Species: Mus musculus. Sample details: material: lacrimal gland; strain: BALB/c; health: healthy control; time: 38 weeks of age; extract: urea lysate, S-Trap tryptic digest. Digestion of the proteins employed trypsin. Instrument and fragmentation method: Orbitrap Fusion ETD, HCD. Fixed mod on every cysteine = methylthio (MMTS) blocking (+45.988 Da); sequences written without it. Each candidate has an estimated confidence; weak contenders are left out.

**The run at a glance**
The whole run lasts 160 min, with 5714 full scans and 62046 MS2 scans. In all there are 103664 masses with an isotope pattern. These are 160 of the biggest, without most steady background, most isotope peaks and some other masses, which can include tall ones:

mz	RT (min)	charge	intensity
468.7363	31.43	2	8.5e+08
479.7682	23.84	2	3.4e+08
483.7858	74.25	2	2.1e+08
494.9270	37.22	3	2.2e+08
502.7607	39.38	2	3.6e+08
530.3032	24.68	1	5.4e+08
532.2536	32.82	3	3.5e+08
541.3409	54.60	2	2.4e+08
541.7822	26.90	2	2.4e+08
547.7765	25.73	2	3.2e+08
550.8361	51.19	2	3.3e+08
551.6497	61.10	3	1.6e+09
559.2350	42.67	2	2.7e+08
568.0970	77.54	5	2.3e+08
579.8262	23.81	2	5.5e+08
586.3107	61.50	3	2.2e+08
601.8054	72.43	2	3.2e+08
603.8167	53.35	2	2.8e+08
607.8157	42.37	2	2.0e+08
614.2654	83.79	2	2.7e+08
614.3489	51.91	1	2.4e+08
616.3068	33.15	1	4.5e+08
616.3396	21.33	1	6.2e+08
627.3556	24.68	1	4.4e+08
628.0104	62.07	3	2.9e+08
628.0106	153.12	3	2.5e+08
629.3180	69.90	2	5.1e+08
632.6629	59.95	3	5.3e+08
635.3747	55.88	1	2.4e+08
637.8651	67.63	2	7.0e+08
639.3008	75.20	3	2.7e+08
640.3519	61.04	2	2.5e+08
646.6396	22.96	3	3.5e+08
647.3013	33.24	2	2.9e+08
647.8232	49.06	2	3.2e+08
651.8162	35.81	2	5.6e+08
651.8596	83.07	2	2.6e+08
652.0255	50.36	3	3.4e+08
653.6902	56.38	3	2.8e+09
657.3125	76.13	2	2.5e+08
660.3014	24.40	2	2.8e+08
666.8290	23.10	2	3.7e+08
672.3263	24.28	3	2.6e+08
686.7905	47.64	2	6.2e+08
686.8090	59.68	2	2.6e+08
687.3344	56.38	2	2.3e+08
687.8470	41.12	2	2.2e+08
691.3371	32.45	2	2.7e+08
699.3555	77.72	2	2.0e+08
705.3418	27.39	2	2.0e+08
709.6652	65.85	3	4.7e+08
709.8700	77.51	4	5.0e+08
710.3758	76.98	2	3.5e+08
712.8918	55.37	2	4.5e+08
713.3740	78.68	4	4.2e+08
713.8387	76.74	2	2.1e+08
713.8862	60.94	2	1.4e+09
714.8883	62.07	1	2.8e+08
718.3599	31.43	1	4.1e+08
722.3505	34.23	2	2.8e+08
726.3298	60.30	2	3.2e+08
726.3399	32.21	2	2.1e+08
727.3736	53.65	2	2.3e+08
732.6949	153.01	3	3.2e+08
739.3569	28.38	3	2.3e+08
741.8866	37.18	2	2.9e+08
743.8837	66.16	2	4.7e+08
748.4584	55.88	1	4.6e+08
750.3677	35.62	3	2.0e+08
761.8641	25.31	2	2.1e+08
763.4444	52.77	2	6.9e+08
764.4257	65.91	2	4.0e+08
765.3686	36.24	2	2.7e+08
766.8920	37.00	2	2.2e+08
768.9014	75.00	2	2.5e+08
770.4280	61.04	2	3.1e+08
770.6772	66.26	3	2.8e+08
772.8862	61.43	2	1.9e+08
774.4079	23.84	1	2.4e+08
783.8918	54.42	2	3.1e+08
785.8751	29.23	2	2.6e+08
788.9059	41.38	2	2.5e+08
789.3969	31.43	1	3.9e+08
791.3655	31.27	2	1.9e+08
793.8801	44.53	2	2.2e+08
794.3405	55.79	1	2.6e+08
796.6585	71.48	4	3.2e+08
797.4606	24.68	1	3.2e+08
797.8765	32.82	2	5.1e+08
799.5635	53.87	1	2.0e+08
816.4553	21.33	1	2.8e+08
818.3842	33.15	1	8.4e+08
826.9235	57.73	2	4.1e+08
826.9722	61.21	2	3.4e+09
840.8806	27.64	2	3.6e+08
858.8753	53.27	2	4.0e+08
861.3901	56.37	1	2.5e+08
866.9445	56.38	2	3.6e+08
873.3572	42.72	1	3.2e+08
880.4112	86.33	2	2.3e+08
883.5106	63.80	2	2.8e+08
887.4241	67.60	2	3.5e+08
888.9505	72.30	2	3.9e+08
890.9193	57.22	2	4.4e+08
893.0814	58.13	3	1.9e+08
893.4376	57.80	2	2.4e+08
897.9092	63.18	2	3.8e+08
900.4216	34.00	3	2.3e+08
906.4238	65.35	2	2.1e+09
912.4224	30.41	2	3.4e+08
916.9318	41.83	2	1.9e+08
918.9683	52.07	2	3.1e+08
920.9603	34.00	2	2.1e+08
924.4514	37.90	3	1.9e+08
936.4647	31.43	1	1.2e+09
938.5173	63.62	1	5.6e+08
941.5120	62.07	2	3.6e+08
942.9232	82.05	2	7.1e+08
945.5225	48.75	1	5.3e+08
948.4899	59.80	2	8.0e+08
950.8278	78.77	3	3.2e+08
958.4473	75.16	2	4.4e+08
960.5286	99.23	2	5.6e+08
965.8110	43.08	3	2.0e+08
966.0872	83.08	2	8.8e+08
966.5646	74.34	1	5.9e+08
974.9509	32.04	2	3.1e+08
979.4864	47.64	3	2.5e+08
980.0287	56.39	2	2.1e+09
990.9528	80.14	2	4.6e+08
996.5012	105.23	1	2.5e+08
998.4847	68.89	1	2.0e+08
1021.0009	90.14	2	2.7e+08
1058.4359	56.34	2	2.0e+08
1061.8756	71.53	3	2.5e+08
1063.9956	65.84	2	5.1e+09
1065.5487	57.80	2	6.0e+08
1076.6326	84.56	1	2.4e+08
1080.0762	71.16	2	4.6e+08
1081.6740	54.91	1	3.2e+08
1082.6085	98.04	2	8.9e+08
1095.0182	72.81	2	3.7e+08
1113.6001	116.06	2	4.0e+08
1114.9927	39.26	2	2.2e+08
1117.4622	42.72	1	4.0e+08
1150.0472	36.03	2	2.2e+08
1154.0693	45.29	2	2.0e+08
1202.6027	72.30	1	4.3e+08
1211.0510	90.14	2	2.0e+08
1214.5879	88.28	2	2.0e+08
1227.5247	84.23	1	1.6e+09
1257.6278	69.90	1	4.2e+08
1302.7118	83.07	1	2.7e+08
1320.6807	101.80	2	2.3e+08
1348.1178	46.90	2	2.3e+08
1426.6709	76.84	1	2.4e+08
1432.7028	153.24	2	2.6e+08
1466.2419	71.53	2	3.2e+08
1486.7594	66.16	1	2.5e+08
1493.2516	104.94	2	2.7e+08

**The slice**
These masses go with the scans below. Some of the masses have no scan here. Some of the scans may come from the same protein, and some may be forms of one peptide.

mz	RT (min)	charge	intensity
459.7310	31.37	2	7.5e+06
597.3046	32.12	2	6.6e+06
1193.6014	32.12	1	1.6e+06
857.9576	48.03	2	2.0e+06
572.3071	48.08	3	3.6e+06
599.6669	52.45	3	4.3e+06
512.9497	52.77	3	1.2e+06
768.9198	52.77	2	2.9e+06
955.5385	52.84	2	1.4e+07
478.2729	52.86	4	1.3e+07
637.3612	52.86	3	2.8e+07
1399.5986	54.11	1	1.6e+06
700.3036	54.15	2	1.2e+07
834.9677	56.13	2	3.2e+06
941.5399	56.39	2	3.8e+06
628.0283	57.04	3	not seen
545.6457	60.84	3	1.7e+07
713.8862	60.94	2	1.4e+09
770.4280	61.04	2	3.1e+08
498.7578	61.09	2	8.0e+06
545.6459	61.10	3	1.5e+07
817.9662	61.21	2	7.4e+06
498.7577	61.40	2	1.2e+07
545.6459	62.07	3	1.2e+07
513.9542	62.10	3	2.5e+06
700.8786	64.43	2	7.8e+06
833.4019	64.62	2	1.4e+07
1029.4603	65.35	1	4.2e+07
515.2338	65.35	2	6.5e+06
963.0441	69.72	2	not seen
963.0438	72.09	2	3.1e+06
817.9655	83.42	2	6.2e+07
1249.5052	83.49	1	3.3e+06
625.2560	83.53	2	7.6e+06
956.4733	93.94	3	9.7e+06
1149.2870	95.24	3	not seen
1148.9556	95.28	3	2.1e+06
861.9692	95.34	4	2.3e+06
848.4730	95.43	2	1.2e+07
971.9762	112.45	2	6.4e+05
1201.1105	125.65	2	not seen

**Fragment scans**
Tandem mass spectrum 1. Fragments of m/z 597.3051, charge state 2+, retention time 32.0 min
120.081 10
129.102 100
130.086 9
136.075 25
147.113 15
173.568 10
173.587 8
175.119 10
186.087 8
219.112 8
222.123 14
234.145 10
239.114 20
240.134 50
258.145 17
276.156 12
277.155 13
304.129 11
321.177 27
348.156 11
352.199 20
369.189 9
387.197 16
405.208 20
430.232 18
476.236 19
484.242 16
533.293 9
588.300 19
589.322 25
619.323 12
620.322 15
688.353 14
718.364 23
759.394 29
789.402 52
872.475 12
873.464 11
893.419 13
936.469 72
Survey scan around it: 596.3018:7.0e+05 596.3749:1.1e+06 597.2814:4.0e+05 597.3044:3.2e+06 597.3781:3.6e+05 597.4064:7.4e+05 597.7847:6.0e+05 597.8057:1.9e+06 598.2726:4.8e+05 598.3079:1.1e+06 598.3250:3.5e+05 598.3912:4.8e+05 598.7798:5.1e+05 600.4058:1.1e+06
Leading candidate: EKFAELAEEK
Probability: 99%
Not ruled out: -
From: Odorant-binding protein 1a (Obp1a, Q9D3H2)
Explained peaks: 147.11 (y1 +K), 276.16 (y2 +E), 476.24 (y4 +AE), 589.32 (y5 +L), 936.47 (y8 +FAE), 258.15 (b2 +EK), 405.21 (b3 +F), 718.36 (b6 +AEL), 789.40 (b7 +A), 129.10 (y1-H2O), 130.09 (y1-NH3), 240.13 (b2-H2O), 387.20 (b3-H2O), 588.30 (prec-H2O++), 219.11 (int FA), 348.16 (int FAE), 120.08 (F immonium)

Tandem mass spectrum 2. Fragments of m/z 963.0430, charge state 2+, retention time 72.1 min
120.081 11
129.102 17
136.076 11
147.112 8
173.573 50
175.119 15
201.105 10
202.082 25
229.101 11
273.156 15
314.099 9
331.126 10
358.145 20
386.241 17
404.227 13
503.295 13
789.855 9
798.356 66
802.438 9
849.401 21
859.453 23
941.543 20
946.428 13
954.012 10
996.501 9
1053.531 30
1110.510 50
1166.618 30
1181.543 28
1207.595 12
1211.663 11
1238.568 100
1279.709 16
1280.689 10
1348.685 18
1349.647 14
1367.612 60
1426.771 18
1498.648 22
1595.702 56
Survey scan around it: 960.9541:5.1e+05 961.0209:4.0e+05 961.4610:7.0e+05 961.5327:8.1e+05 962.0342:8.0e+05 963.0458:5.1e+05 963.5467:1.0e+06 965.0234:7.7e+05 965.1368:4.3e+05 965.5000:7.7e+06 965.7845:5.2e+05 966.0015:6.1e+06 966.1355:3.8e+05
Leading candidate: (+43.01)-TKLLFILGHGPLTSEQK
Probability: 40%
Not ruled out: TK(+43.01)LLFILGHGPLTSEQK (prob. 35%)
The doubt is over which residue is modified.
From: Odorant-binding protein 1a (Obp1a, Q9D3H2), if the peptide is right
Explained peaks (first sequence): 147.11 (y1 +K), 802.44 (y7), 859.45 (y8 +G), 996.50 (y9 +H), 1053.53 (y10 +G), 1166.62 (y11 +L), 1279.71 (y12 +I), 1426.77 (y13 +F), 273.16 (b2 +(+43.01)-TK), 386.24 (b3 +L), 129.10 (y1-H2O), 120.08 (F immonium)

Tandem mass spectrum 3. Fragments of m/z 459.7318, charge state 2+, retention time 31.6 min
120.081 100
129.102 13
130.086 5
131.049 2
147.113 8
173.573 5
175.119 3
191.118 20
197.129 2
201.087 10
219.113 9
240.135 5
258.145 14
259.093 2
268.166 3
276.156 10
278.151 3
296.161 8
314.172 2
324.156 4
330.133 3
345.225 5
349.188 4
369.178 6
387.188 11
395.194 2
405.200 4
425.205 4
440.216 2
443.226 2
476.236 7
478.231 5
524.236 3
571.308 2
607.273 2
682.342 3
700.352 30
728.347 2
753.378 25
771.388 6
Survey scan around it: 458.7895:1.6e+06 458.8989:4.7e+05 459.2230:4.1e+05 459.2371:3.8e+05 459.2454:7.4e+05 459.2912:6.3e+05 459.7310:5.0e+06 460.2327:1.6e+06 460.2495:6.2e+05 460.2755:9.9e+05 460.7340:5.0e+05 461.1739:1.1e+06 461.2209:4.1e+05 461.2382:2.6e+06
Relative to scan 1, the neutral mass is about 275.15 Da lighter. Shared peaks include that scan's y1, y2 and y4. Shifted by that mass: that scan's b6 to 443.23 (b4 here).
Leading candidate: FAE(-18.01)LAEEK
Probability: 55%
Not ruled out: FAELAEE(-18.01)K (prob. 15%); FAELAE(-18.01)EK (prob. 10%)
The doubt is over which residue is modified.
From: Odorant-binding protein 1a (Obp1a, Q9D3H2), if the peptide is right
Explained peaks (first sequence): 147.11 (y1 +K), 276.16 (y2 +E), 405.20 (y3 +E), 476.24 (y4 +A), 700.35 (y6 +E(-18.01)L), 771.39 (y7 +A), 219.11 (b2 +FA), 443.23 (b4 +E(-18.01)L), 129.10 (y1-H2O), 130.09 (y1-NH3), 258.15 (y2-H2O), 387.19 (y3-H2O), 571.31 (y5-H2O), 682.34 (y6-H2O), 753.38 (y7-H2O), 191.12 (a2), 201.09 (int AE), 259.09 (int EE), 278.15 (int AE(-18.01)L-H2O), 296.16 (int AE(-18.01)L), 314.17 (int LAE), 425.21 (int E(-18.01)LAE), 120.08 (F immonium)

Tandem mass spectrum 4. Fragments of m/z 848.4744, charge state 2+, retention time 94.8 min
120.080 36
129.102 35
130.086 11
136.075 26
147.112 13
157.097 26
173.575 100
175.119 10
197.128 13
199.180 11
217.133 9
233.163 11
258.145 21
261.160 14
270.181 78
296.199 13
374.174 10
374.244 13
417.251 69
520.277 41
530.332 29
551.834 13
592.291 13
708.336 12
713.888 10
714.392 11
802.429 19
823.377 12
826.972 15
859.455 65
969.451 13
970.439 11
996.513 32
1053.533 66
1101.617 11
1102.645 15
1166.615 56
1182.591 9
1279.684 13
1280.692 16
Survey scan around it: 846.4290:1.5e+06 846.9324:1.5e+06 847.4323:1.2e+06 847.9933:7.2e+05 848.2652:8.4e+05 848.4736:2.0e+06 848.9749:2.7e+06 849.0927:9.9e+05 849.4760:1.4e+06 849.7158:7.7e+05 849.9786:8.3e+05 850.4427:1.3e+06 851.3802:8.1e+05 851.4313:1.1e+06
Leading candidate: (+43.01)-LLFILGHGPLTSEQK
Probability: 85%
Not ruled out: -
From: Odorant-binding protein 1a (Obp1a, Q9D3H2)
Explained peaks: 147.11 (y1 +K), 592.29 (y5), 802.43 (y7 +PL), 859.46 (y8 +G), 996.51 (y9 +H), 1053.53 (y10 +G), 1166.62 (y11 +L), 713.89 (y13++ +FI), 157.10 (b1 +(+43.01)-L), 270.18 (b2 +L), 417.25 (b3 +F), 530.33 (b4 +I), 130.09 (y1-NH3), 258.15 (y2-NH3), 129.10 (a1), 233.16 (int LF-CO), 261.16 (int LF), 374.24 (int LFI), 120.08 (F immonium), 714.39 (y13++ isotope)

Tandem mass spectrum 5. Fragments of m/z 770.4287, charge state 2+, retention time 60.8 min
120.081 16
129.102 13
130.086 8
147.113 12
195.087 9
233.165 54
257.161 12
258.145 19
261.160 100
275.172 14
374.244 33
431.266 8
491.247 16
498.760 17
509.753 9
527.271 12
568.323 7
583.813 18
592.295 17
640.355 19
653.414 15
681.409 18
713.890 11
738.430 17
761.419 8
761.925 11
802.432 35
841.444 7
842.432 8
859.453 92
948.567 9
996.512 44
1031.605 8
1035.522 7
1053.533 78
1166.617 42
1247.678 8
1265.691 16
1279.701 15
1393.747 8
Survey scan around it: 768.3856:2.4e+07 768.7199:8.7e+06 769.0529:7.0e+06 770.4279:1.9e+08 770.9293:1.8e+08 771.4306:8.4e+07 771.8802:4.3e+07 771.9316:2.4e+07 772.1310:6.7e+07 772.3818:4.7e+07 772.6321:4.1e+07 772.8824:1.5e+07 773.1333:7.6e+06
Against scan 4, this peptide measures about 156.09 Da lighter. The peaks in common include that scan's y1, y5, y7, y8, y9, y10, y11 and y13++. Moved by the same mass: that scan's b3 to 261.16 (b2 here), b4 to 374.24 (b3 here).
Leading candidate: LFILGHGPLTSEQK
Probability: 99%
Not ruled out: -
From: Odorant-binding protein 1a (Obp1a, Q9D3H2)
Explained peaks: 147.11 (y1 +K), 275.17 (y2 +Q), 491.25 (y4 +SE), 592.30 (y5 +T), 802.43 (y7 +PL), 859.45 (y8 +G), 996.51 (y9 +H), 498.76 (y9++), 1053.53 (y10 +G), 527.27 (y10++), 1166.62 (y11 +L), 583.81 (y11++), 1279.70 (y12 +I), 640.36 (y12++), 713.89 (y13++ +F), 261.16 (b2 +LF), 374.24 (b3 +I), 681.41 (b6 +LGH), 738.43 (b7 +G), 948.57 (b9 +PL), 1265.69 (b12 +TSE), 1393.75 (b13 +Q), 129.10 (y1-H2O), 130.09 (y1-NH3), 257.16 (y2-H2O), 258.15 (y2-NH3), 841.44 (y8-H2O), 842.43 (y8-NH3), 1035.52 (y10-H2O), 1031.61 (b10-H2O), 1247.68 (b12-H2O), 233.17 (a2), 653.41 (a6), 761.42 (prec-H2O++), 195.09 (int GH), 431.27 (int FILG), 120.08 (F immonium), 761.93 (prec-H2O++ isotope)

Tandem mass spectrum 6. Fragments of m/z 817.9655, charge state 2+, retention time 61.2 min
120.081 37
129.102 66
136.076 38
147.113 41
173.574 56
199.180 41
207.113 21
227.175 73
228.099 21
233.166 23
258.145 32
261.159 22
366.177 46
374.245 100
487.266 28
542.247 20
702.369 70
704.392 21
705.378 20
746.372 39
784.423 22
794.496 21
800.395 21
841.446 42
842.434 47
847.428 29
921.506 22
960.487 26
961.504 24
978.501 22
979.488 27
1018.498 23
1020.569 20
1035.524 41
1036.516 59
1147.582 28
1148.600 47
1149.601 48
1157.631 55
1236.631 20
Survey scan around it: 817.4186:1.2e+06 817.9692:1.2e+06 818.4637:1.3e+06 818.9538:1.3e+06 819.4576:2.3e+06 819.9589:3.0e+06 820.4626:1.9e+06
Leading candidate: LLFILGHGPLT(-18.01)SEQK
Probability: 40%
Not ruled out: LLFILGHGPLTS(-18.01)EQK (prob. 25%); LLFILGHGPLTSE(-18.01)QK (prob. 15%)
The doubt is over which residue is modified.
From: Odorant-binding protein 1a (Obp1a, Q9D3H2)
Explained peaks (first sequence): 147.11 (y1 +K), 784.42 (y7), 841.45 (y8 +G), 978.50 (y9 +H), 1035.52 (y10 +G), 1148.60 (y11 +L), 227.18 (b2 +LL), 374.25 (b3 +F), 794.50 (b7), 129.10 (y1-H2O), 258.15 (y2-NH3), 960.49 (y9-H2O), 1018.50 (y10-NH3), 199.18 (a2), 120.08 (F immonium), 1149.60 (y11 isotope)

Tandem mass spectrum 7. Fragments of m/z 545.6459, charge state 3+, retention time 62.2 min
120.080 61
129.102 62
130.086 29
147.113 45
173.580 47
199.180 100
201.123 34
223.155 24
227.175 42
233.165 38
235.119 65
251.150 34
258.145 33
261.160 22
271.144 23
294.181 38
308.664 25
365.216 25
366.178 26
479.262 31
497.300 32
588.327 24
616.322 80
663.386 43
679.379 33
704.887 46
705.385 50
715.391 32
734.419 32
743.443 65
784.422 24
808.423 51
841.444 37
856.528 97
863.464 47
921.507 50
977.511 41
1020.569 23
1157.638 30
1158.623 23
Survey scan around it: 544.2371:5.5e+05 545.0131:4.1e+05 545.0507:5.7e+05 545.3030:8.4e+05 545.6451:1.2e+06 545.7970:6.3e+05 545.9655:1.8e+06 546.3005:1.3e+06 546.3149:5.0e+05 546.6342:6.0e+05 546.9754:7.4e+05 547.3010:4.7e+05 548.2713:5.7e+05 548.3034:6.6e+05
Leading candidate: LLFILGHGPLT(-18.01)SEQK
Probability: 20%
Not ruled out: LLFILGHGPLTS(-18.01)EQK (prob. 10%); LLFILGHGPLTSE(-18.01)QK (prob. 5%)
The doubt is over which residue is modified.
From: Odorant-binding protein 1a (Obp1a, Q9D3H2), if the peptide is right
Explained peaks (first sequence): 147.11 (y1 +K), 784.42 (y7), 841.44 (y8 +G), 704.89 (y13++), 227.18 (b2 +LL), 129.10 (y1-H2O), 130.09 (y1-NH3), 258.15 (y2-NH3), 199.18 (a2), 294.18 (int PLT(-18.01)), 120.08 (F immonium), 705.39 (y13++ isotope)

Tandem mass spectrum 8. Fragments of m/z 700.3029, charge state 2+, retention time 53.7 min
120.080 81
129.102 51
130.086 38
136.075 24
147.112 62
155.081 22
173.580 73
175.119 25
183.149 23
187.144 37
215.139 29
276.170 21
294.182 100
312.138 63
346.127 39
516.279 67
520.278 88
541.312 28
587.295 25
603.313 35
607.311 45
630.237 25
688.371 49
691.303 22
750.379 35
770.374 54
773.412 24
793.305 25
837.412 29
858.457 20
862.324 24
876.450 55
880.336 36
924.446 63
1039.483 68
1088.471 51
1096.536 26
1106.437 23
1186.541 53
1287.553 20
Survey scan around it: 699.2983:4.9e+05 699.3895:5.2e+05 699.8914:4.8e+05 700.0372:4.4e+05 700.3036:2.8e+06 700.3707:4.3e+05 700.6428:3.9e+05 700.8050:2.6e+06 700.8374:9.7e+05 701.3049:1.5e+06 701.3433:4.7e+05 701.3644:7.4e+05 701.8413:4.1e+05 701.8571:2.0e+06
Leading candidate: CGPGYSTPLEAMK
Probability: 90%
Not ruled out: -
From: Methanethiol oxidase (Selenbp1, P17563)
Explained peaks: 147.11 (y1 +K), 688.37 (y6), 876.45 (y8 +ST), 1096.54 (y10 +GY), 129.10 (y1-H2O), 130.09 (y1-NH3), 691.30 (prec-H2O++), 136.08 (Y immonium)
Probable co-eluting peptide: LTFDSSFSPNTGK (2+, m/z 700.84): 215.14 (b2), 516.28 (y5), 603.31 (y6), 750.38 (y7), 837.41 (y8), 924.45 (y9), 1186.54 (y11)

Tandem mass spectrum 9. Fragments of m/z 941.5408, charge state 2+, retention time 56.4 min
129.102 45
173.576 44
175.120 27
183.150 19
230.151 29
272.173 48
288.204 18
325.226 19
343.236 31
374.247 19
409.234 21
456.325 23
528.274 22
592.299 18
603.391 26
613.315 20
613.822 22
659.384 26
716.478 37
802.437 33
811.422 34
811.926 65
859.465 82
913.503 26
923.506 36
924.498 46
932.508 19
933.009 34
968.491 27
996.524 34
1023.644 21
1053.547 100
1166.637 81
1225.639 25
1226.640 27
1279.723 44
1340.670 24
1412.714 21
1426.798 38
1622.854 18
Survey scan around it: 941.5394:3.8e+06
Against scan 5, the neutral mass is about 342.22 Da heavier. Shared peaks include scan 5's y5, y7, y8, y9, y10, y11 and y12. Moved by the same mass: scan 5's b2 to 603.39 (b5 here), b3 to 716.48 (b6 here), b6 to 1023.64 (b9 here).
Leading candidate: TKLLFILGHGPLTSEQK
Probability: 99%
Not ruled out: -
From: Odorant-binding protein 1a (Obp1a, Q9D3H2)
Explained peaks: 592.30 (y5), 802.44 (y7 +PL), 859.47 (y8 +G), 996.52 (y9 +H), 1053.55 (y10 +G), 1166.64 (y11 +L), 1279.72 (y12 +I), 1426.80 (y13 +F), 230.15 (b2 +TK), 343.24 (b3 +L), 456.33 (b4 +L), 603.39 (b5 +F), 716.48 (b6 +I), 1023.64 (b9 +LGH), 129.10 (y1-H2O), 325.23 (b3-H2O), 374.25 (int LLF), 528.27 (int PLTSE)

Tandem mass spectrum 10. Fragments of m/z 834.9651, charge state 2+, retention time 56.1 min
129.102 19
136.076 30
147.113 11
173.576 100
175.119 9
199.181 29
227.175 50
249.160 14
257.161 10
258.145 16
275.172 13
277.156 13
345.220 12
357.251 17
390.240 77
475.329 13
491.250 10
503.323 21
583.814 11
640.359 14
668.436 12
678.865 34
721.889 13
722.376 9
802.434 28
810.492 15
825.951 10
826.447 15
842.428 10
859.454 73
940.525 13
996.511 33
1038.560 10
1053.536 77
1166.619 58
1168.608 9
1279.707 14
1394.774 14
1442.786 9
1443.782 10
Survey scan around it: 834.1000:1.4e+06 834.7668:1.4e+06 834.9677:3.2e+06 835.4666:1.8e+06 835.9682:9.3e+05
Leading candidate: no confident match

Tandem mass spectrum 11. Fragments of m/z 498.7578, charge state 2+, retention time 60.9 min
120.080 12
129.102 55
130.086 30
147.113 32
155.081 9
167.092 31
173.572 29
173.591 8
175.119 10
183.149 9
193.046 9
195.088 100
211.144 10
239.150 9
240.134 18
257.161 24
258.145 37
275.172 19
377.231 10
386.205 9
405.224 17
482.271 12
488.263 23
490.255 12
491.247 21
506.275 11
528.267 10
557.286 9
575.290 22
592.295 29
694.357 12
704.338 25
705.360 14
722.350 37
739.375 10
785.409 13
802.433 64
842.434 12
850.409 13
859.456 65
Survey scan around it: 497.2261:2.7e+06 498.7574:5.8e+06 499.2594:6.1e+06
Against scan 5, the neutral mass is about 543.34 Da lighter. Recurring here: that scan's y1, y2, y4, y5, y7 and y8. Moved by the same mass: scan 5's b7 to 195.09 (b2 here), b9 to 405.22 (b4 here), b12 to 722.35 (b7 here), b13 to 850.41 (b8 here).
Leading candidate: HGPLTSEQK
Probability: 99%
Not ruled out: -
From: Odorant-binding protein 1a (Obp1a, Q9D3H2)
Explained peaks: 147.11 (y1 +K), 275.17 (y2 +Q), 491.25 (y4 +SE), 592.30 (y5 +T), 802.43 (y7 +PL), 859.46 (y8 +G), 195.09 (b2 +HG), 405.22 (b4 +PL), 506.28 (b5 +T), 722.35 (b7 +SE), 850.41 (b8 +Q), 129.10 (y1-H2O), 130.09 (y1-NH3), 257.16 (y2-H2O), 258.15 (y2-NH3), 386.21 (y3-H2O), 785.41 (y7-NH3), 842.43 (y8-NH3), 488.26 (b5-H2O), 575.29 (b6-H2O), 704.34 (b7-H2O), 167.09 (a2), 377.23 (a4), 694.36 (a7), 155.08 (int GP), 183.15 (int PL-CO), 211.14 (int PL), 528.27 (int PLTSE)

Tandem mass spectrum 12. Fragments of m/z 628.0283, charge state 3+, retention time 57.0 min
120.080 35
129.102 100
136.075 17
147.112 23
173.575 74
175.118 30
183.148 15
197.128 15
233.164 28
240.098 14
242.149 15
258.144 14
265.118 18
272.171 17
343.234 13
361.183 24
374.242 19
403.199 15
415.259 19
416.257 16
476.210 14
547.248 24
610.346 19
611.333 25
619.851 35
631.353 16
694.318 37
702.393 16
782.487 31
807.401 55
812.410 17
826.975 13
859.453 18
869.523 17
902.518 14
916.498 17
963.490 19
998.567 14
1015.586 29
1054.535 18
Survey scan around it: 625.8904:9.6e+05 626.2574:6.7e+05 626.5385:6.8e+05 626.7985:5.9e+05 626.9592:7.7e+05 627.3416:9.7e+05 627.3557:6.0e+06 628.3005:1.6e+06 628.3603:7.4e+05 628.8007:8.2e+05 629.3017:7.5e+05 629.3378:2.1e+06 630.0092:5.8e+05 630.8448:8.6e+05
Compared with scan 4, the neutral mass is about 186.13 Da heavier. Shared peaks include scan 4's y1 and y8. Moved by the same mass: scan 4's b1 to 343.23 (b3 here).
Leading candidate: TKLLFILGHGPLTSEQK
Probability: 90%
Not ruled out: -
From: Odorant-binding protein 1a (Obp1a, Q9D3H2)
Explained peaks: 147.11 (y1 +K), 859.45 (y8), 826.98 (y15++), 343.23 (b3 +TKL), 129.10 (y1-H2O), 258.14 (y2-NH3), 631.35 (y12-H2O++), 120.08 (F immonium)

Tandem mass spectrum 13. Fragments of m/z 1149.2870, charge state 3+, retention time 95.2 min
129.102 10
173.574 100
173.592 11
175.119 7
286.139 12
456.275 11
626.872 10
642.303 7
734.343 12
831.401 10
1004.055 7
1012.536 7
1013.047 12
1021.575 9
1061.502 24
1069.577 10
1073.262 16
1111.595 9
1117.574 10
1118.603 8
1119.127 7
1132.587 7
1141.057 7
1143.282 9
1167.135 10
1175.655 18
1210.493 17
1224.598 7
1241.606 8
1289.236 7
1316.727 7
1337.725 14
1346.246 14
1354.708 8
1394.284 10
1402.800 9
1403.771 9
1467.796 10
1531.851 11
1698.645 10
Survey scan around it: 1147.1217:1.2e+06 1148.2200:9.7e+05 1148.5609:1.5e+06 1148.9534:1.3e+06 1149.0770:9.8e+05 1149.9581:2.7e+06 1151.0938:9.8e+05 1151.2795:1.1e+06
Leading candidate: IDGVEQLNNILVIGMTN(+0.98)RPDLIDEALLRPGR
Probability: 45%
Not ruled out: IDGVEQLNNILVIGMTNR(+0.98)PDLIDEALLRPGR (prob. 25%)
The doubt is over which residue is modified.
From: Vesicle-fusing ATPase (Nsf, P46460), if the peptide is right
Explained peaks (first sequence): 175.12 (y1 +R), 456.28 (y8++), 626.87 (y11++ +LID), 1013.05 (y18++), 1069.58 (y19++ +I), 1119.13 (y20++ +V), 1175.66 (y21++ +L), 1289.24 (y23++ +NI), 1346.25 (y24++ +N), 1402.80 (y25++ +L), 1111.60 (y30+++), 286.14 (b3 +IDG), 642.30 (b6 +VEQ), 1167.14 (y21-NH3++), 1337.73 (y24-NH3++), 1394.28 (y25-NH3++), 1403.77 (b13-H2O), 1143.28 (prec-H2O+++)

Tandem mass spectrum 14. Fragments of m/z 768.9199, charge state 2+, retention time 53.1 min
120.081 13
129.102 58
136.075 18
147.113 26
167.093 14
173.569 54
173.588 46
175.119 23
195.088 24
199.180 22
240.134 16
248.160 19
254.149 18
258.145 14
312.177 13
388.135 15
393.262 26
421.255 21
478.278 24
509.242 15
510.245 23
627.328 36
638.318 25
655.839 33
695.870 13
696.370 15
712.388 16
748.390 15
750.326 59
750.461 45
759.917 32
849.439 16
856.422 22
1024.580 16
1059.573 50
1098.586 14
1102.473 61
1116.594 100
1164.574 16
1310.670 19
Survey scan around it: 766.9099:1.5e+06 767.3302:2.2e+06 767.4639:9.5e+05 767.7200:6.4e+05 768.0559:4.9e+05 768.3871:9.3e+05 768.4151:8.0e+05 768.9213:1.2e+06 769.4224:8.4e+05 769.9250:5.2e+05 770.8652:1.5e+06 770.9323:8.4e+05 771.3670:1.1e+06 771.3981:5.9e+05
Leading candidate: ILGHGPLTSEQKEK
Probability: 99%
Not ruled out: -
From: Odorant-binding protein 1a (Obp1a, Q9D3H2)
Explained peaks: 147.11 (y1 +K), 748.39 (y6), 849.44 (y7 +T), 1059.57 (y9 +PL), 1116.59 (y10 +G), 627.33 (y11++ +H), 1310.67 (y12 +G), 655.84 (y12++), 712.39 (y13++ +L), 421.26 (b4), 478.28 (b5 +G), 695.87 (b13++), 129.10 (y1-H2O), 258.15 (y2-H2O), 1098.59 (y10-H2O), 199.18 (a2), 393.26 (a4), 759.92 (prec-H2O++), 167.09 (int GH-CO), 195.09 (int GH), 696.37 (b13++ isotope)

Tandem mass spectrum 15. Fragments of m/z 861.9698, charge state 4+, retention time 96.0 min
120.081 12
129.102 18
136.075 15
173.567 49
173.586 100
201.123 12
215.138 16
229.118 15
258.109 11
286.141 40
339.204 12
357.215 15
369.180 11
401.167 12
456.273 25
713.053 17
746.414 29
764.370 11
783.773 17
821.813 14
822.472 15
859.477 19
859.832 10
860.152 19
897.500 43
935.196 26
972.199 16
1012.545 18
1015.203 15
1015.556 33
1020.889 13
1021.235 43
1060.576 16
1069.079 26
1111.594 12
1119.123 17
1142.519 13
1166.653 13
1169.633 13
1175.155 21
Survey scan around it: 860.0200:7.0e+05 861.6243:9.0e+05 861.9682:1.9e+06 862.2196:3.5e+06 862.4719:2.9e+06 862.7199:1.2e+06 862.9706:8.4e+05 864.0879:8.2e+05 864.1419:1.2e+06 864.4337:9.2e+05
Leading candidate: IDGVEQLNNILVIGMTNRPDLIDEALLRPGR
Probability: 90%
Not ruled out: -
From: Vesicle-fusing ATPase (Nsf, P46460)
Explained peaks: 456.27 (y8++), 1012.55 (y18++), 1069.08 (y19++ +I), 713.05 (y19+++), 1175.16 (y21++ +LV), 783.77 (y21+++), 859.48 (y23+++ +NI), 897.50 (y24+++ +N), 935.20 (y25+++ +L), 1020.89 (y27+++ +EQ), 229.12 (b2 +ID), 286.14 (b3 +G), 1060.58 (y19-NH3++), 1166.65 (y21-NH3++), 201.12 (a2), 401.17 (int DGVE)

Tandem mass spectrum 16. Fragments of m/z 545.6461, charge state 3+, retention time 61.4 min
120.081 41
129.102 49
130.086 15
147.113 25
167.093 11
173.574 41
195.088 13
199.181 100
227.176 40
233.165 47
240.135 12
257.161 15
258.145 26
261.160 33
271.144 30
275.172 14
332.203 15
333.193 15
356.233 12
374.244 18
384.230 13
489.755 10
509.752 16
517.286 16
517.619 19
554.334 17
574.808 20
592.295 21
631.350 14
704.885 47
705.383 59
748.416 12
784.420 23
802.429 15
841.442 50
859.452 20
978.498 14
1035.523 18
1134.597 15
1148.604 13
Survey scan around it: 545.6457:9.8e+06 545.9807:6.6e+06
Leading candidate: no reliable match

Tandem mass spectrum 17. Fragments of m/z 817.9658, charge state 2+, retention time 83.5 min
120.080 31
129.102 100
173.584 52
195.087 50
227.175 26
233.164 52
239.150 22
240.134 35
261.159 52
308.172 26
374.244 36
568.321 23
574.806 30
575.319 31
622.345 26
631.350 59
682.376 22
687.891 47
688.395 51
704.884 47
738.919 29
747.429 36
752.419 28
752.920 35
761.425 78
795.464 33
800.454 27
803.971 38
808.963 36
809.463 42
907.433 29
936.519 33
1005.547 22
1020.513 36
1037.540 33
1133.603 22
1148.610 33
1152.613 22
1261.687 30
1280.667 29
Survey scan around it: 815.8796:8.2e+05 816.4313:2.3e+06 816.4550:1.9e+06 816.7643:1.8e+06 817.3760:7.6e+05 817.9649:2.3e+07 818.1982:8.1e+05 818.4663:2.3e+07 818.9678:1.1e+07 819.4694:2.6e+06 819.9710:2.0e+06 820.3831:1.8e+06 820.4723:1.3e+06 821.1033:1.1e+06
Leading candidate: no reliable match

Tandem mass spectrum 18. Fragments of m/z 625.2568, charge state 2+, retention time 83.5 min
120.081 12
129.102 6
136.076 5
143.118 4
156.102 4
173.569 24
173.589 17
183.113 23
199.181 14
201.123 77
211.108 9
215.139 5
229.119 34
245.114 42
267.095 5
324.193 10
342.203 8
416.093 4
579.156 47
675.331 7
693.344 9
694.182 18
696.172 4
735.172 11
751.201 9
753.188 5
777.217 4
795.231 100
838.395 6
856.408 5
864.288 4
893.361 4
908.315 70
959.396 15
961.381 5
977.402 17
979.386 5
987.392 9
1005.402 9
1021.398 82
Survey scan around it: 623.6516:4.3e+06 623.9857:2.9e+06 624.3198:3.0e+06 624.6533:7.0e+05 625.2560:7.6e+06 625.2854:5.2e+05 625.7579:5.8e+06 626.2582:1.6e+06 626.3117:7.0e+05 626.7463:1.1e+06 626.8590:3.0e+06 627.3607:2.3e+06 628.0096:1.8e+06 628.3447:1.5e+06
Leading candidate: EVLITDYCPE + a sodium ion in place of a proton (+21.982 Da) (site open)
Probability: 90%
Not ruled out: -
From: Odorant-binding protein 1a (Obp1a, Q9D3H2)
Explained peaks: 245.11 (y2 +PE), 694.18 (y5 +D(+21.98)YC), 795.23 (y6 +T), 908.32 (y7 +I), 1021.40 (y8 +L), 229.12 (b2 +EV), 342.20 (b3 +L), 693.34 (b6 +ITD(+21.98)), 856.41 (b7 +Y), 1005.40 (b8 +C), 777.22 (y6-H2O), 211.11 (b2-H2O), 324.19 (b3-H2O), 675.33 (b6-H2O), 838.40 (b7-H2O), 987.39 (b8-H2O), 201.12 (a2), 215.14 (int IT), 136.08 (Y immonium)

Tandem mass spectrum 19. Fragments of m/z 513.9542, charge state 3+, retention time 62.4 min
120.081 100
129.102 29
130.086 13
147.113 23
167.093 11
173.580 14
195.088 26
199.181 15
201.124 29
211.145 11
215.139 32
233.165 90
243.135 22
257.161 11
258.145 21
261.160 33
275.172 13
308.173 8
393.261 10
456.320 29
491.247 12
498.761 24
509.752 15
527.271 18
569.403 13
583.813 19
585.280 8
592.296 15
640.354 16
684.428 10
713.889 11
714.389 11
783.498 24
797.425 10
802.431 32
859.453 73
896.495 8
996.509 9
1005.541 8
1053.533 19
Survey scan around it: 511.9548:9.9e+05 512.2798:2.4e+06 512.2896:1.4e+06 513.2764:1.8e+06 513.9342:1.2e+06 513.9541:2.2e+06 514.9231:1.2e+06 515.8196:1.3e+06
The same neutral mass as scan 5, in a different charge state, but 2 min later. Recurring here: scan 5's y8, y9, y9++, y10, y10++, y11++, y12++ and y13++.
Leading candidate: LFILGHGPLTSEQK
Probability: 99%
Not ruled out: -
From: Odorant-binding protein 1a (Obp1a, Q9D3H2)
Explained peaks: 147.11 (y1 +K), 275.17 (y2 +Q), 491.25 (y4 +SE), 592.30 (y5 +T), 802.43 (y7 +PL), 859.45 (y8 +G), 996.51 (y9 +H), 498.76 (y9++), 1053.53 (y10 +G), 527.27 (y10++), 583.81 (y11++ +L), 640.35 (y12++ +I), 713.89 (y13++ +F), 261.16 (b2 +LF), 129.10 (y1-H2O), 130.09 (y1-NH3), 257.16 (y2-H2O), 258.15 (y2-NH3), 233.17 (a2), 167.09 (int GH-CO), 195.09 (int GH), 211.15 (int PL), 215.14 (int LT), 308.17 (int LGH), 120.08 (F immonium), 714.39 (y13++ isotope)

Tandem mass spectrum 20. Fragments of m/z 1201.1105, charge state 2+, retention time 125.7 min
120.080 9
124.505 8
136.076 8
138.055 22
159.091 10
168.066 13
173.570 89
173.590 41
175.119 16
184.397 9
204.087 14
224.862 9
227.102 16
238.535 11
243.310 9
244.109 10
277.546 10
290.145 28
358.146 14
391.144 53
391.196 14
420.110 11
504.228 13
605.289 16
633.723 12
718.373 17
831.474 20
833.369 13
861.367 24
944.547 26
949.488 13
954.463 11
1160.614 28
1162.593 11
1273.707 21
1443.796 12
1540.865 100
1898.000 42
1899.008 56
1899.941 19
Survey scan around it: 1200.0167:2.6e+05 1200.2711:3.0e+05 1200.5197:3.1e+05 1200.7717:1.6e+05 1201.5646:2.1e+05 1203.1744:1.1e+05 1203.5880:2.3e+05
Leading candidate: GWM(+15.99)LPEMPGLITDILLSLDDR
Probability: 99%
Not ruled out: -
From: Methanethiol oxidase (Selenbp1, P17563) (or a close relative)
Explained peaks: 175.12 (y1 +R), 290.15 (y2 +D), 605.29 (y5 +SLD), 718.37 (y6 +L), 944.55 (y8 +IL), 1160.61 (y10 +TD), 1273.71 (y11 +I), 1443.80 (y13 +GL), 1540.87 (y14 +P), 1898.00 (y17 +PEM), 949.49 (y17++), 244.11 (b2 +GW), 391.14 (b3 +M(+15.99)), 504.23 (b4 +L), 861.37 (b7 +PEM), 833.37 (a7), 227.10 (int PE), 358.15 (int PEM), 159.09 (W immonium), 1899.01 (y17 isotope)

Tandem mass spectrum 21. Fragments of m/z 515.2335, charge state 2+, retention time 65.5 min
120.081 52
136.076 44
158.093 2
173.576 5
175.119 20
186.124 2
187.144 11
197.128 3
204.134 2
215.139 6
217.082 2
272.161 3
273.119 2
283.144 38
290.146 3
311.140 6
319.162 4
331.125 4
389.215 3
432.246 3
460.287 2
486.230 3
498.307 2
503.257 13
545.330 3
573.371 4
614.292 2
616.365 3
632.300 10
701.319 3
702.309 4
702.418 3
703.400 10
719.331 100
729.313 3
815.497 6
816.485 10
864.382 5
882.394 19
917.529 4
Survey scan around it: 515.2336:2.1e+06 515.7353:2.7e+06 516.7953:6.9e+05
Leading candidate: FYSENVDR
Probability: 99%
Not ruled out: -
From: Odorant-binding protein 1a (Obp1a, Q9D3H2)
Explained peaks: 175.12 (y1 +R), 290.15 (y2 +D), 389.22 (y3 +V), 503.26 (y4 +N), 632.30 (y5 +E), 719.33 (y6 +S), 882.39 (y7 +Y), 311.14 (b2 +FY), 158.09 (y1-NH3), 273.12 (y2-NH3), 486.23 (y4-NH3), 614.29 (y5-H2O), 701.32 (y6-H2O), 702.31 (y6-NH3), 864.38 (y7-H2O), 283.14 (a2), 217.08 (int SE), 331.13 (int SEN), 120.08 (F immonium), 136.08 (Y immonium)

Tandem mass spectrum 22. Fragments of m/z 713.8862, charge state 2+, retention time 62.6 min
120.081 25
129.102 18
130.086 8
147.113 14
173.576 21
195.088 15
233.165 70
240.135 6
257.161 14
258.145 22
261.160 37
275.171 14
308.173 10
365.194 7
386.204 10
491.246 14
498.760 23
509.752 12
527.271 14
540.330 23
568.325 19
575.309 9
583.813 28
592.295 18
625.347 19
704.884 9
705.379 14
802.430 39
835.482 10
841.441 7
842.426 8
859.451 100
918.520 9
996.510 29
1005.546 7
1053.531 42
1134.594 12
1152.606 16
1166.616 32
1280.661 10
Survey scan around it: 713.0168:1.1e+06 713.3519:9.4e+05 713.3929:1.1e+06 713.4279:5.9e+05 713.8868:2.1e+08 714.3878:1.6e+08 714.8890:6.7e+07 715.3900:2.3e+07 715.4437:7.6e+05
Against scan 19, this peptide measures about 113.08 Da lighter. The peaks in common include scan 19's y5, y7, y8, y9, y9++, y10, y10++ and y11++.
Leading candidate: FILGHGPLTSEQK
Probability: 99%
Not ruled out: -
From: Odorant-binding protein 1a (Obp1a, Q9D3H2)
Explained peaks: 147.11 (y1 +K), 275.17 (y2 +Q), 491.25 (y4 +SE), 592.30 (y5 +T), 705.38 (y6 +L), 802.43 (y7 +P), 859.45 (y8 +G), 996.51 (y9 +H), 498.76 (y9++), 1053.53 (y10 +G), 527.27 (y10++), 1166.62 (y11 +L), 583.81 (y11++), 261.16 (b2 +FI), 568.33 (b5 +LGH), 625.35 (b6 +G), 835.48 (b8 +PL), 1152.61 (b11 +TSE), 1280.66 (b12 +Q), 129.10 (y1-H2O), 130.09 (y1-NH3), 257.16 (y2-H2O), 258.15 (y2-NH3), 386.20 (y3-H2O), 841.44 (y8-H2O), 842.43 (y8-NH3), 918.52 (b9-H2O), 1005.55 (b10-H2O), 1134.59 (b11-H2O), 233.17 (a2), 540.33 (a5), 704.88 (prec-H2O++), 195.09 (int GH), 308.17 (int LGH), 365.19 (int LGHG), 120.08 (F immonium)

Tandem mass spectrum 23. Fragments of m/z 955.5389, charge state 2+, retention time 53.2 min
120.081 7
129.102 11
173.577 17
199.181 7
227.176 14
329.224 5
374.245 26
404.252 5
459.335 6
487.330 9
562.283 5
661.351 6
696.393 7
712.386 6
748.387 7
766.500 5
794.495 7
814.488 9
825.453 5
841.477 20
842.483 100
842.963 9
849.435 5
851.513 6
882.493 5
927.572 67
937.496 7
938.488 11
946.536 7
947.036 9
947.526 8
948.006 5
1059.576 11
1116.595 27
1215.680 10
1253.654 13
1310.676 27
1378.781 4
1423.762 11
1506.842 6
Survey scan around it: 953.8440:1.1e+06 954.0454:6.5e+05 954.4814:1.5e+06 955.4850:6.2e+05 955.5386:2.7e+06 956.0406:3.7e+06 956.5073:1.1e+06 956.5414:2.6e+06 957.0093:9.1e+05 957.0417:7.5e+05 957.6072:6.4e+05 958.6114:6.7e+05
Against scan 14, the neutral mass is about 373.24 Da heavier. Shared peaks include that scan's y6, y7, y9, y10, y12 and y13++. Shifted by that mass, divided by the ion's charge: scan 14's b4 to 794.50 (b7 here), b5 to 851.51 (b8 here), b13++ to 882.49 (b16++ here).
Leading candidate: LLFILGHGPLTSEQKEK
Probability: 99%
Not ruled out: -
From: Odorant-binding protein 1a (Obp1a, Q9D3H2)
Explained peaks: 404.25 (y3 +KEK), 661.35 (y5 +EQ), 748.39 (y6 +S), 849.44 (y7 +T), 1059.58 (y9 +PL), 1116.60 (y10 +G), 1253.65 (y11 +H), 1310.68 (y12 +G), 1423.76 (y13 +L), 712.39 (y13++), 227.18 (b2 +LL), 374.25 (b3 +F), 487.33 (b4 +I), 794.50 (b7 +LGH), 851.51 (b8 +G), 1378.78 (b13), 1506.84 (b14 +Q), 882.49 (b16++ +KE), 129.10 (y1-H2O), 199.18 (a2), 459.34 (a4), 766.50 (a7), 946.54 (prec-H2O++), 947.04 (prec-NH3++), 120.08 (F immonium)

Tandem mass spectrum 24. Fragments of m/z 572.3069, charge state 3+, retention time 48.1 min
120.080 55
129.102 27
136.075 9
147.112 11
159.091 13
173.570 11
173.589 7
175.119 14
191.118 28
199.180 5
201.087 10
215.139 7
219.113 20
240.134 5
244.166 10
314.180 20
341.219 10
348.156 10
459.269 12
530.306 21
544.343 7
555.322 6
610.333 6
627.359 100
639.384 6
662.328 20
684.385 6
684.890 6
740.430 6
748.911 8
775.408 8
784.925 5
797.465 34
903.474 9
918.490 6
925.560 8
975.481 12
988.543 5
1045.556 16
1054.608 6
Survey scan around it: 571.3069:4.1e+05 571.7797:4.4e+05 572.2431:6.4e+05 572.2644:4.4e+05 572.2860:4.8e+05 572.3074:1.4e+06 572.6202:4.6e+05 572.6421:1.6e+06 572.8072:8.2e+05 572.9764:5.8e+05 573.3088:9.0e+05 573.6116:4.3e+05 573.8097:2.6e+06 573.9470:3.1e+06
Leading candidate: FAELAEEKGIPAGNIR
Probability: 99%
Not ruled out: -
From: Odorant-binding protein 1a (Obp1a, Q9D3H2)
Explained peaks: 175.12 (y1 +R), 459.27 (y4 +GNI), 530.31 (y5 +A), 627.36 (y6 +P), 314.18 (y6++), 797.47 (y8 +GI), 925.56 (y9 +K), 1054.61 (y10 +E), 684.39 (y13++ +LAE), 748.91 (y14++ +E), 219.11 (b2 +FA), 348.16 (b3 +E), 975.48 (b9), 610.33 (y6-NH3), 191.12 (a2), 201.09 (int AE), 120.08 (F immonium), 684.89 (y13++ isotope)

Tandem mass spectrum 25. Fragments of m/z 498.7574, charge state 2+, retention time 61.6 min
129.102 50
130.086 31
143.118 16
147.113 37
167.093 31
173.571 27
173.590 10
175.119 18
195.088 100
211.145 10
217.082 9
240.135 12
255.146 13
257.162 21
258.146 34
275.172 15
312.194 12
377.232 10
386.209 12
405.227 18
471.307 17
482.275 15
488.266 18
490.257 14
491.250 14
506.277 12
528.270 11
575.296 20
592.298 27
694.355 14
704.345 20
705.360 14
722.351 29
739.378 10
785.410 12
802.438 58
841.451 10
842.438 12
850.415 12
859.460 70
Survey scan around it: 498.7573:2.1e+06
The same precursor as scan 11. The peaks in common include scan 11's b7, b8, y1, y2, y4, y5, y7 and y8.
Leading candidate: HGPLTSEQK
Probability: 99%
Not ruled out: -
From: Odorant-binding protein 1a (Obp1a, Q9D3H2)
Explained peaks: 147.11 (y1 +K), 275.17 (y2 +Q), 491.25 (y4 +SE), 592.30 (y5 +T), 802.44 (y7 +PL), 859.46 (y8 +G), 195.09 (b2 +HG), 405.23 (b4 +PL), 506.28 (b5 +T), 722.35 (b7 +SE), 850.42 (b8 +Q), 129.10 (y1-H2O), 130.09 (y1-NH3), 257.16 (y2-H2O), 258.15 (y2-NH3), 386.21 (y3-H2O), 785.41 (y7-NH3), 841.45 (y8-H2O), 842.44 (y8-NH3), 488.27 (b5-H2O), 575.30 (b6-H2O), 704.35 (b7-H2O), 167.09 (a2), 377.23 (a4), 694.36 (a7), 490.26 (prec-NH3++), 211.15 (int PL), 217.08 (int SE), 312.19 (int PLT), 528.27 (int PLTSE)

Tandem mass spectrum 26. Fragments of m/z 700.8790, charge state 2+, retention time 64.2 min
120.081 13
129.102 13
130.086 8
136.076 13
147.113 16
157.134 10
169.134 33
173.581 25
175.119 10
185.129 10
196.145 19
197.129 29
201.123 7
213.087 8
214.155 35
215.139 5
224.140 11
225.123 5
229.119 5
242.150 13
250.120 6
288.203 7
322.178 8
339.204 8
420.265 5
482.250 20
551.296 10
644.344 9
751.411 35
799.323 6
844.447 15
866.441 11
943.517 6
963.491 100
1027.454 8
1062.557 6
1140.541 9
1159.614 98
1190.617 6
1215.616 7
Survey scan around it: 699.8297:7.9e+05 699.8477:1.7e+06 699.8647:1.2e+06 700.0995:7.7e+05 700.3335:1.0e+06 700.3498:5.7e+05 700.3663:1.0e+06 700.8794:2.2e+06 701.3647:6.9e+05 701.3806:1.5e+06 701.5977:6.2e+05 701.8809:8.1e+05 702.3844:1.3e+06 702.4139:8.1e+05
Leading candidate: QLPVPDSITGFAR
Probability: 99%
Not ruled out: -
From: CDGSH iron-sulfur domain-containing protein 2 (Cisd2, Q9CQB5)
Explained peaks: 175.12 (y1 +R), 551.30 (y5), 751.41 (y7 +SI), 866.44 (y8 +D), 963.49 (y9 +P), 482.25 (y9++), 1062.56 (y10 +V), 1159.61 (y11 +P), 242.15 (b2 +QL), 339.20 (b3 +P), 224.14 (b2-H2O), 225.12 (b2-NH3), 322.18 (b3-NH3), 420.27 (b4-H2O), 214.16 (a2), 169.13 (int PV-CO), 197.13 (int PV), 201.12 (int SI), 213.09 (int PD), 215.14 (int IT), 120.08 (F immonium)

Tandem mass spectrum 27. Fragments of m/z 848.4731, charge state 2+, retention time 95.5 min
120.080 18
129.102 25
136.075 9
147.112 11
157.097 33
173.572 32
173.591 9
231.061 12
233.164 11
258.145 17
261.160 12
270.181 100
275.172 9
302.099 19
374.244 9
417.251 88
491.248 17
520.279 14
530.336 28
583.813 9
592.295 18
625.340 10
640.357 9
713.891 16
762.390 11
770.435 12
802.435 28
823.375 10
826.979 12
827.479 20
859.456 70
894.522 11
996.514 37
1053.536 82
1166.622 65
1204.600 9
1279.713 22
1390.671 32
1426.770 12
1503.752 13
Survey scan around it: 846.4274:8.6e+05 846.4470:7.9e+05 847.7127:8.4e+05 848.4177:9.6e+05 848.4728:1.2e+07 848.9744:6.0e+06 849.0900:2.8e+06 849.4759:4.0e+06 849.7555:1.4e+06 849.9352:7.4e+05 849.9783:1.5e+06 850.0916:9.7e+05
The same precursor as scan 4. The peaks in common include scan 4's y1, y5, y7, y8, y9, y10, y11 and y13++.
Leading candidate: (+43.01)-LLFILGHGPLTSEQK
Probability: 85%
Not ruled out: -
From: Odorant-binding protein 1a (Obp1a, Q9D3H2)
Explained peaks: 147.11 (y1 +K), 275.17 (y2 +Q), 491.25 (y4 +SE), 592.30 (y5 +T), 802.44 (y7 +PL), 859.46 (y8 +G), 996.51 (y9 +H), 1053.54 (y10 +G), 1166.62 (y11 +L), 583.81 (y11++), 1279.71 (y12 +I), 640.36 (y12++), 1426.77 (y13 +F), 713.89 (y13++), 770.44 (y14++ +L), 157.10 (b1 +(+43.01)-L), 270.18 (b2 +L), 417.25 (b3 +F), 530.34 (b4 +I), 894.52 (b8), 258.15 (y2-NH3), 129.10 (a1), 233.16 (int LF-CO), 261.16 (int LF), 374.24 (int LFI), 120.08 (F immonium)

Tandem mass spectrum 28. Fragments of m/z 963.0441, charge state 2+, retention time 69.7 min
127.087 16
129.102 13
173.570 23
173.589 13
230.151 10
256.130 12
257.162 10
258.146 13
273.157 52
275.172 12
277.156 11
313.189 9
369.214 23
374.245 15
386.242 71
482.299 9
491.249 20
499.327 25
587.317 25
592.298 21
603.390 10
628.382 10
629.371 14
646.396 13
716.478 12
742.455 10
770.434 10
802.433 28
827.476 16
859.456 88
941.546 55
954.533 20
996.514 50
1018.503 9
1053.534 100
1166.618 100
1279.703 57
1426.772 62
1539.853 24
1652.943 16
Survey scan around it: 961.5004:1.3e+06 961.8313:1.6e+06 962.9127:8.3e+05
Relative to scan 9, the neutral mass is about 43.01 Da heavier. Shared peaks include that scan's y5, y7, y8, y9, y10, y11, y12 and y13. Moved by the same mass: that scan's b2 to 273.16, b3 to 386.24, b4 to 499.33, b5 to 646.40.
Leading candidate: TK(+43.01)LLFILGHGPLTSEQK
Probability: 75%
Not ruled out: (+43.01)-TKLLFILGHGPLTSEQK (prob. 15%)
The doubt is over which residue is modified.
From: Odorant-binding protein 1a (Obp1a, Q9D3H2)
Explained peaks (first sequence): 275.17 (y2 +QK), 491.25 (y4 +SE), 592.30 (y5 +T), 802.43 (y7 +PL), 859.46 (y8 +G), 996.51 (y9 +H), 1053.53 (y10 +G), 1166.62 (y11 +L), 1279.70 (y12 +I), 1426.77 (y13 +F), 1539.85 (y14 +L), 770.43 (y14++), 1652.94 (y15 +L), 273.16 (b2 +TK(+43.01)), 386.24 (b3 +L), 499.33 (b4 +L), 646.40 (b5 +F), 129.10 (y1-H2O), 257.16 (y2-H2O), 258.15 (y2-NH3), 256.13 (b2-NH3), 369.21 (b3-NH3), 482.30 (b4-NH3), 628.38 (b5-H2O), 629.37 (b5-NH3), 742.46 (b6-NH3), 954.53 (prec-NH3++), 374.25 (int LLF)

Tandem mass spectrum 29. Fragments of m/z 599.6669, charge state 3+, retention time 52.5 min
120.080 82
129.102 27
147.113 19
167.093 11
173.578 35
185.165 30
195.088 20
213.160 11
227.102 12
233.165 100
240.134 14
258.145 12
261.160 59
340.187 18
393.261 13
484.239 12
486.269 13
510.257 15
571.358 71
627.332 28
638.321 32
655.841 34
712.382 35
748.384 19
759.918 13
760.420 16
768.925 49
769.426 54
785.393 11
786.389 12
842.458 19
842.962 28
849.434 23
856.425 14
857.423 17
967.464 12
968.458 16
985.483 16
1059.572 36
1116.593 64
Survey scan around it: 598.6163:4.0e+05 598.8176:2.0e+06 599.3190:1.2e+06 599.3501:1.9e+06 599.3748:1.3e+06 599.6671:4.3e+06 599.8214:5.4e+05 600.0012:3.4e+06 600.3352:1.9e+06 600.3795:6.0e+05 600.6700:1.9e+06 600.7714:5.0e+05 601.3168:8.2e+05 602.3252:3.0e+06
Relative to scan 23, this peptide measures about 113.08 Da lighter. Shared peaks include that scan's y6, y7, y9, y10 and y13++. Moved by the same mass: scan 23's b3 to 261.16 (b2 here).
Leading candidate: LFILGHGPLTSEQKEK
Probability: 99%
Not ruled out: -
From: Odorant-binding protein 1a (Obp1a, Q9D3H2)
Explained peaks: 147.11 (y1 +K), 748.38 (y6), 849.43 (y7 +T), 1059.57 (y9 +PL), 1116.59 (y10 +G), 627.33 (y11++ +H), 655.84 (y12++ +G), 712.38 (y13++ +L), 768.93 (y14++ +I), 842.46 (y15++ +F), 261.16 (b2 +LF), 129.10 (y1-H2O), 258.15 (y2-H2O), 759.92 (y14-H2O++), 233.17 (a2), 167.09 (int GH-CO), 195.09 (int GH), 120.08 (F immonium), 760.42 (y14-H2O++ isotope), 769.43 (y14++ isotope), 842.96 (y15++ isotope)

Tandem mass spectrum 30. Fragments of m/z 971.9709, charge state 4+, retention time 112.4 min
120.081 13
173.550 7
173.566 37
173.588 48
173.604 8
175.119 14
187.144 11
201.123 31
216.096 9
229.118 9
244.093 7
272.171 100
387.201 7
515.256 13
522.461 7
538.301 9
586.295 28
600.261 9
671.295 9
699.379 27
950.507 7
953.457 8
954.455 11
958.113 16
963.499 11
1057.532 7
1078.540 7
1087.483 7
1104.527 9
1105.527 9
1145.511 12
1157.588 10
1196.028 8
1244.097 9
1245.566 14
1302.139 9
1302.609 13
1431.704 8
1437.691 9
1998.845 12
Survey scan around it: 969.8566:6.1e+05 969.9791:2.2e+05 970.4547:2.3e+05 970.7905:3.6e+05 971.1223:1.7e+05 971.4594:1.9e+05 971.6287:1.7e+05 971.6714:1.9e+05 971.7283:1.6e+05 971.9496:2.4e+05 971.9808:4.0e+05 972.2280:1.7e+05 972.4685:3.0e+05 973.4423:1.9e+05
Leading candidate: no confident match

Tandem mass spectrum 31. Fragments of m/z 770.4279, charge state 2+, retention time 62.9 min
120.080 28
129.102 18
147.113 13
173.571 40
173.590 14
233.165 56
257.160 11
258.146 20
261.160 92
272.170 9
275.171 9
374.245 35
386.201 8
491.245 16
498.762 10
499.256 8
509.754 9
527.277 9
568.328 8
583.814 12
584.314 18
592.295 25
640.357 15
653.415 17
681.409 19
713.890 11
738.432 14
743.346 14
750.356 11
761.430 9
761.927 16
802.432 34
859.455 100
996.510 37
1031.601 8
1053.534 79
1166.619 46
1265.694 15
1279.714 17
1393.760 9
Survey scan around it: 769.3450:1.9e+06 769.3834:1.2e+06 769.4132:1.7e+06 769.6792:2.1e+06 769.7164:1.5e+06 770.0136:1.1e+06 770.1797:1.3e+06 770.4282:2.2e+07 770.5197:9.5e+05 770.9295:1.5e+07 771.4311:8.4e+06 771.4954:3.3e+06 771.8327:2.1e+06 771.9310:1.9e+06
The same neutral mass as scan 19, at another charge. The peaks in common include that scan's y8, y9, y9++, y10, y10++, y11++, y12++ and y13++.
Leading candidate: LFILGHGPLTSEQK
Probability: 99%
Not ruled out: -
From: Odorant-binding protein 1a (Obp1a, Q9D3H2)
Explained peaks: 147.11 (y1 +K), 275.17 (y2 +Q), 491.25 (y4 +SE), 592.30 (y5 +T), 802.43 (y7 +PL), 859.46 (y8 +G), 996.51 (y9 +H), 498.76 (y9++), 1053.53 (y10 +G), 527.28 (y10++), 1166.62 (y11 +L), 583.81 (y11++), 1279.71 (y12 +I), 640.36 (y12++), 713.89 (y13++ +F), 261.16 (b2 +LF), 374.25 (b3 +I), 681.41 (b6 +LGH), 738.43 (b7 +G), 1265.69 (b12), 1393.76 (b13 +Q), 129.10 (y1-H2O), 257.16 (y2-H2O), 258.15 (y2-NH3), 386.20 (y3-H2O), 1031.60 (b10-H2O), 233.17 (a2), 653.42 (a6), 761.43 (prec-H2O++), 761.93 (prec-NH3++), 120.08 (F immonium)

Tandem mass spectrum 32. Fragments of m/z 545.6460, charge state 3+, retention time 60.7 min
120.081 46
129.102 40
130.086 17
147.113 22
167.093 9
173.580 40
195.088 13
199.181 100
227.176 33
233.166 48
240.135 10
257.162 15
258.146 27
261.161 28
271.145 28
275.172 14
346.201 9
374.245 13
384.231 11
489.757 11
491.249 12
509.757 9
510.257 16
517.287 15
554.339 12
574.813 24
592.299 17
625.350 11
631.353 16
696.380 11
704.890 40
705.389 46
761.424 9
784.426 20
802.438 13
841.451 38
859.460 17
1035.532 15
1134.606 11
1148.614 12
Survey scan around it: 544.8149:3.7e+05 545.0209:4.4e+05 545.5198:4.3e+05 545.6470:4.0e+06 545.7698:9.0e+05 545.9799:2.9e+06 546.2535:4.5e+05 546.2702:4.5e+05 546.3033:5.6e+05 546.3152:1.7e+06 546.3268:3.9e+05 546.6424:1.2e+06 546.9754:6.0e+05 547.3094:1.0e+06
Leading candidate: not identified

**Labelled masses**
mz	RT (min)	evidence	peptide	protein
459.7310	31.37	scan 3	FAE(-18.01)LAEEK (uncertain)	Obp1a, if the peptide is right
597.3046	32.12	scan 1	EKFAELAEEK	Obp1a
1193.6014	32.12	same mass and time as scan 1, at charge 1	EKFAELAEEK	Obp1a
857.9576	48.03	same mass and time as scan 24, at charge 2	FAELAEEKGIPAGNIR	Obp1a
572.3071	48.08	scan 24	FAELAEEKGIPAGNIR	Obp1a
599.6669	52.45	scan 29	LFILGHGPLTSEQKEK	Obp1a
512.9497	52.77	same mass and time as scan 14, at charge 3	ILGHGPLTSEQKEK	Obp1a
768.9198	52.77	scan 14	ILGHGPLTSEQKEK	Obp1a
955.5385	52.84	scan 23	LLFILGHGPLTSEQKEK	Obp1a
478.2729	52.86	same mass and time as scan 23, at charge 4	LLFILGHGPLTSEQKEK	Obp1a
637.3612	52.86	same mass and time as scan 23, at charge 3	LLFILGHGPLTSEQKEK	Obp1a
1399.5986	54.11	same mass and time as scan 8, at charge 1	CGPGYSTPLEAMK	Selenbp1
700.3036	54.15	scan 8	CGPGYSTPLEAMK	Selenbp1
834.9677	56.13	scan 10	not assigned	-
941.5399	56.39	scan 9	TKLLFILGHGPLTSEQK	Obp1a
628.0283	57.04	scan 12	TKLLFILGHGPLTSEQK	Obp1a
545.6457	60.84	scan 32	not assigned	-
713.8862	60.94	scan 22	FILGHGPLTSEQK	Obp1a
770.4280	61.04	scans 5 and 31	LFILGHGPLTSEQK	Obp1a
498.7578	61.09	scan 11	HGPLTSEQK	Obp1a
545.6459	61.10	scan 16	not assigned	-
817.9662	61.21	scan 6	LLFILGHGPLT(-18.01)SEQK (site uncertain)	Obp1a
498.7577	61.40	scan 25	HGPLTSEQK	Obp1a
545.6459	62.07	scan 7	LLFILGHGPLT(-18.01)SEQK (only a guess)	Obp1a, if the peptide is right
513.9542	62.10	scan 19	LFILGHGPLTSEQK	Obp1a
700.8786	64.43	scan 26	QLPVPDSITGFAR	Cisd2
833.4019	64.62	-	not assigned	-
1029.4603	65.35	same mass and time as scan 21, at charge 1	FYSENVDR	Obp1a
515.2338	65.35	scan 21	FYSENVDR	Obp1a
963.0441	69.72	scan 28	TK(+43.01)LLFILGHGPLTSEQK (site uncertain)	Obp1a
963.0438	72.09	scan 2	(+43.01)-TKLLFILGHGPLTSEQK (only a guess)	Obp1a, if the peptide is right
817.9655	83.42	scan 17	not assigned	-
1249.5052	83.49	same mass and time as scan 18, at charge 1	EVLITDYCPE and a sodium ion in place of a proton (+21.982 Da), position not fixed by the fragments	Obp1a
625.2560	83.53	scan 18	EVLITDYCPE with a sodium ion in place of a proton (+21.982 Da) (unlocalised)	Obp1a
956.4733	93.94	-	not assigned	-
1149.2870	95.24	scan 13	IDGVEQLNNILVIGMTN(+0.98)RPDLIDEALLRPGR (only a guess)	Nsf, if the peptide is right
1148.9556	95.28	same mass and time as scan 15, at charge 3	IDGVEQLNNILVIGMTNRPDLIDEALLRPGR	Nsf
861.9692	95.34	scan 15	IDGVEQLNNILVIGMTNRPDLIDEALLRPGR	Nsf
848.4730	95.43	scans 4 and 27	(+43.01)-LLFILGHGPLTSEQK	Obp1a
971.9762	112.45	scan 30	not assigned	-
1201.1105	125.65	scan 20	GWM(+15.99)LPEMPGLITDILLSLDDR	Selenbp1 (or a close relative)

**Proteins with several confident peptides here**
- Scans 1, 4, 5, 6, 9, 11, 12, 14, 18, 19, 21, 22, 23, 24, 25, 27, 28, 29 and 31: 12 peptides of Odorant-binding protein 1a (Obp1a, Q9D3H2). These scans cover residues 107-114 and 119-163 of its 163 residues. Scans 2, 3 and 7 may belong here too.
- Scans 8 and 20: 2 peptides of Methanethiol oxidase (Selenbp1, P17563). These scans cover residues 8-20 and 300-320 of its 472 residues. 1 of the peptides could also come from a close relative.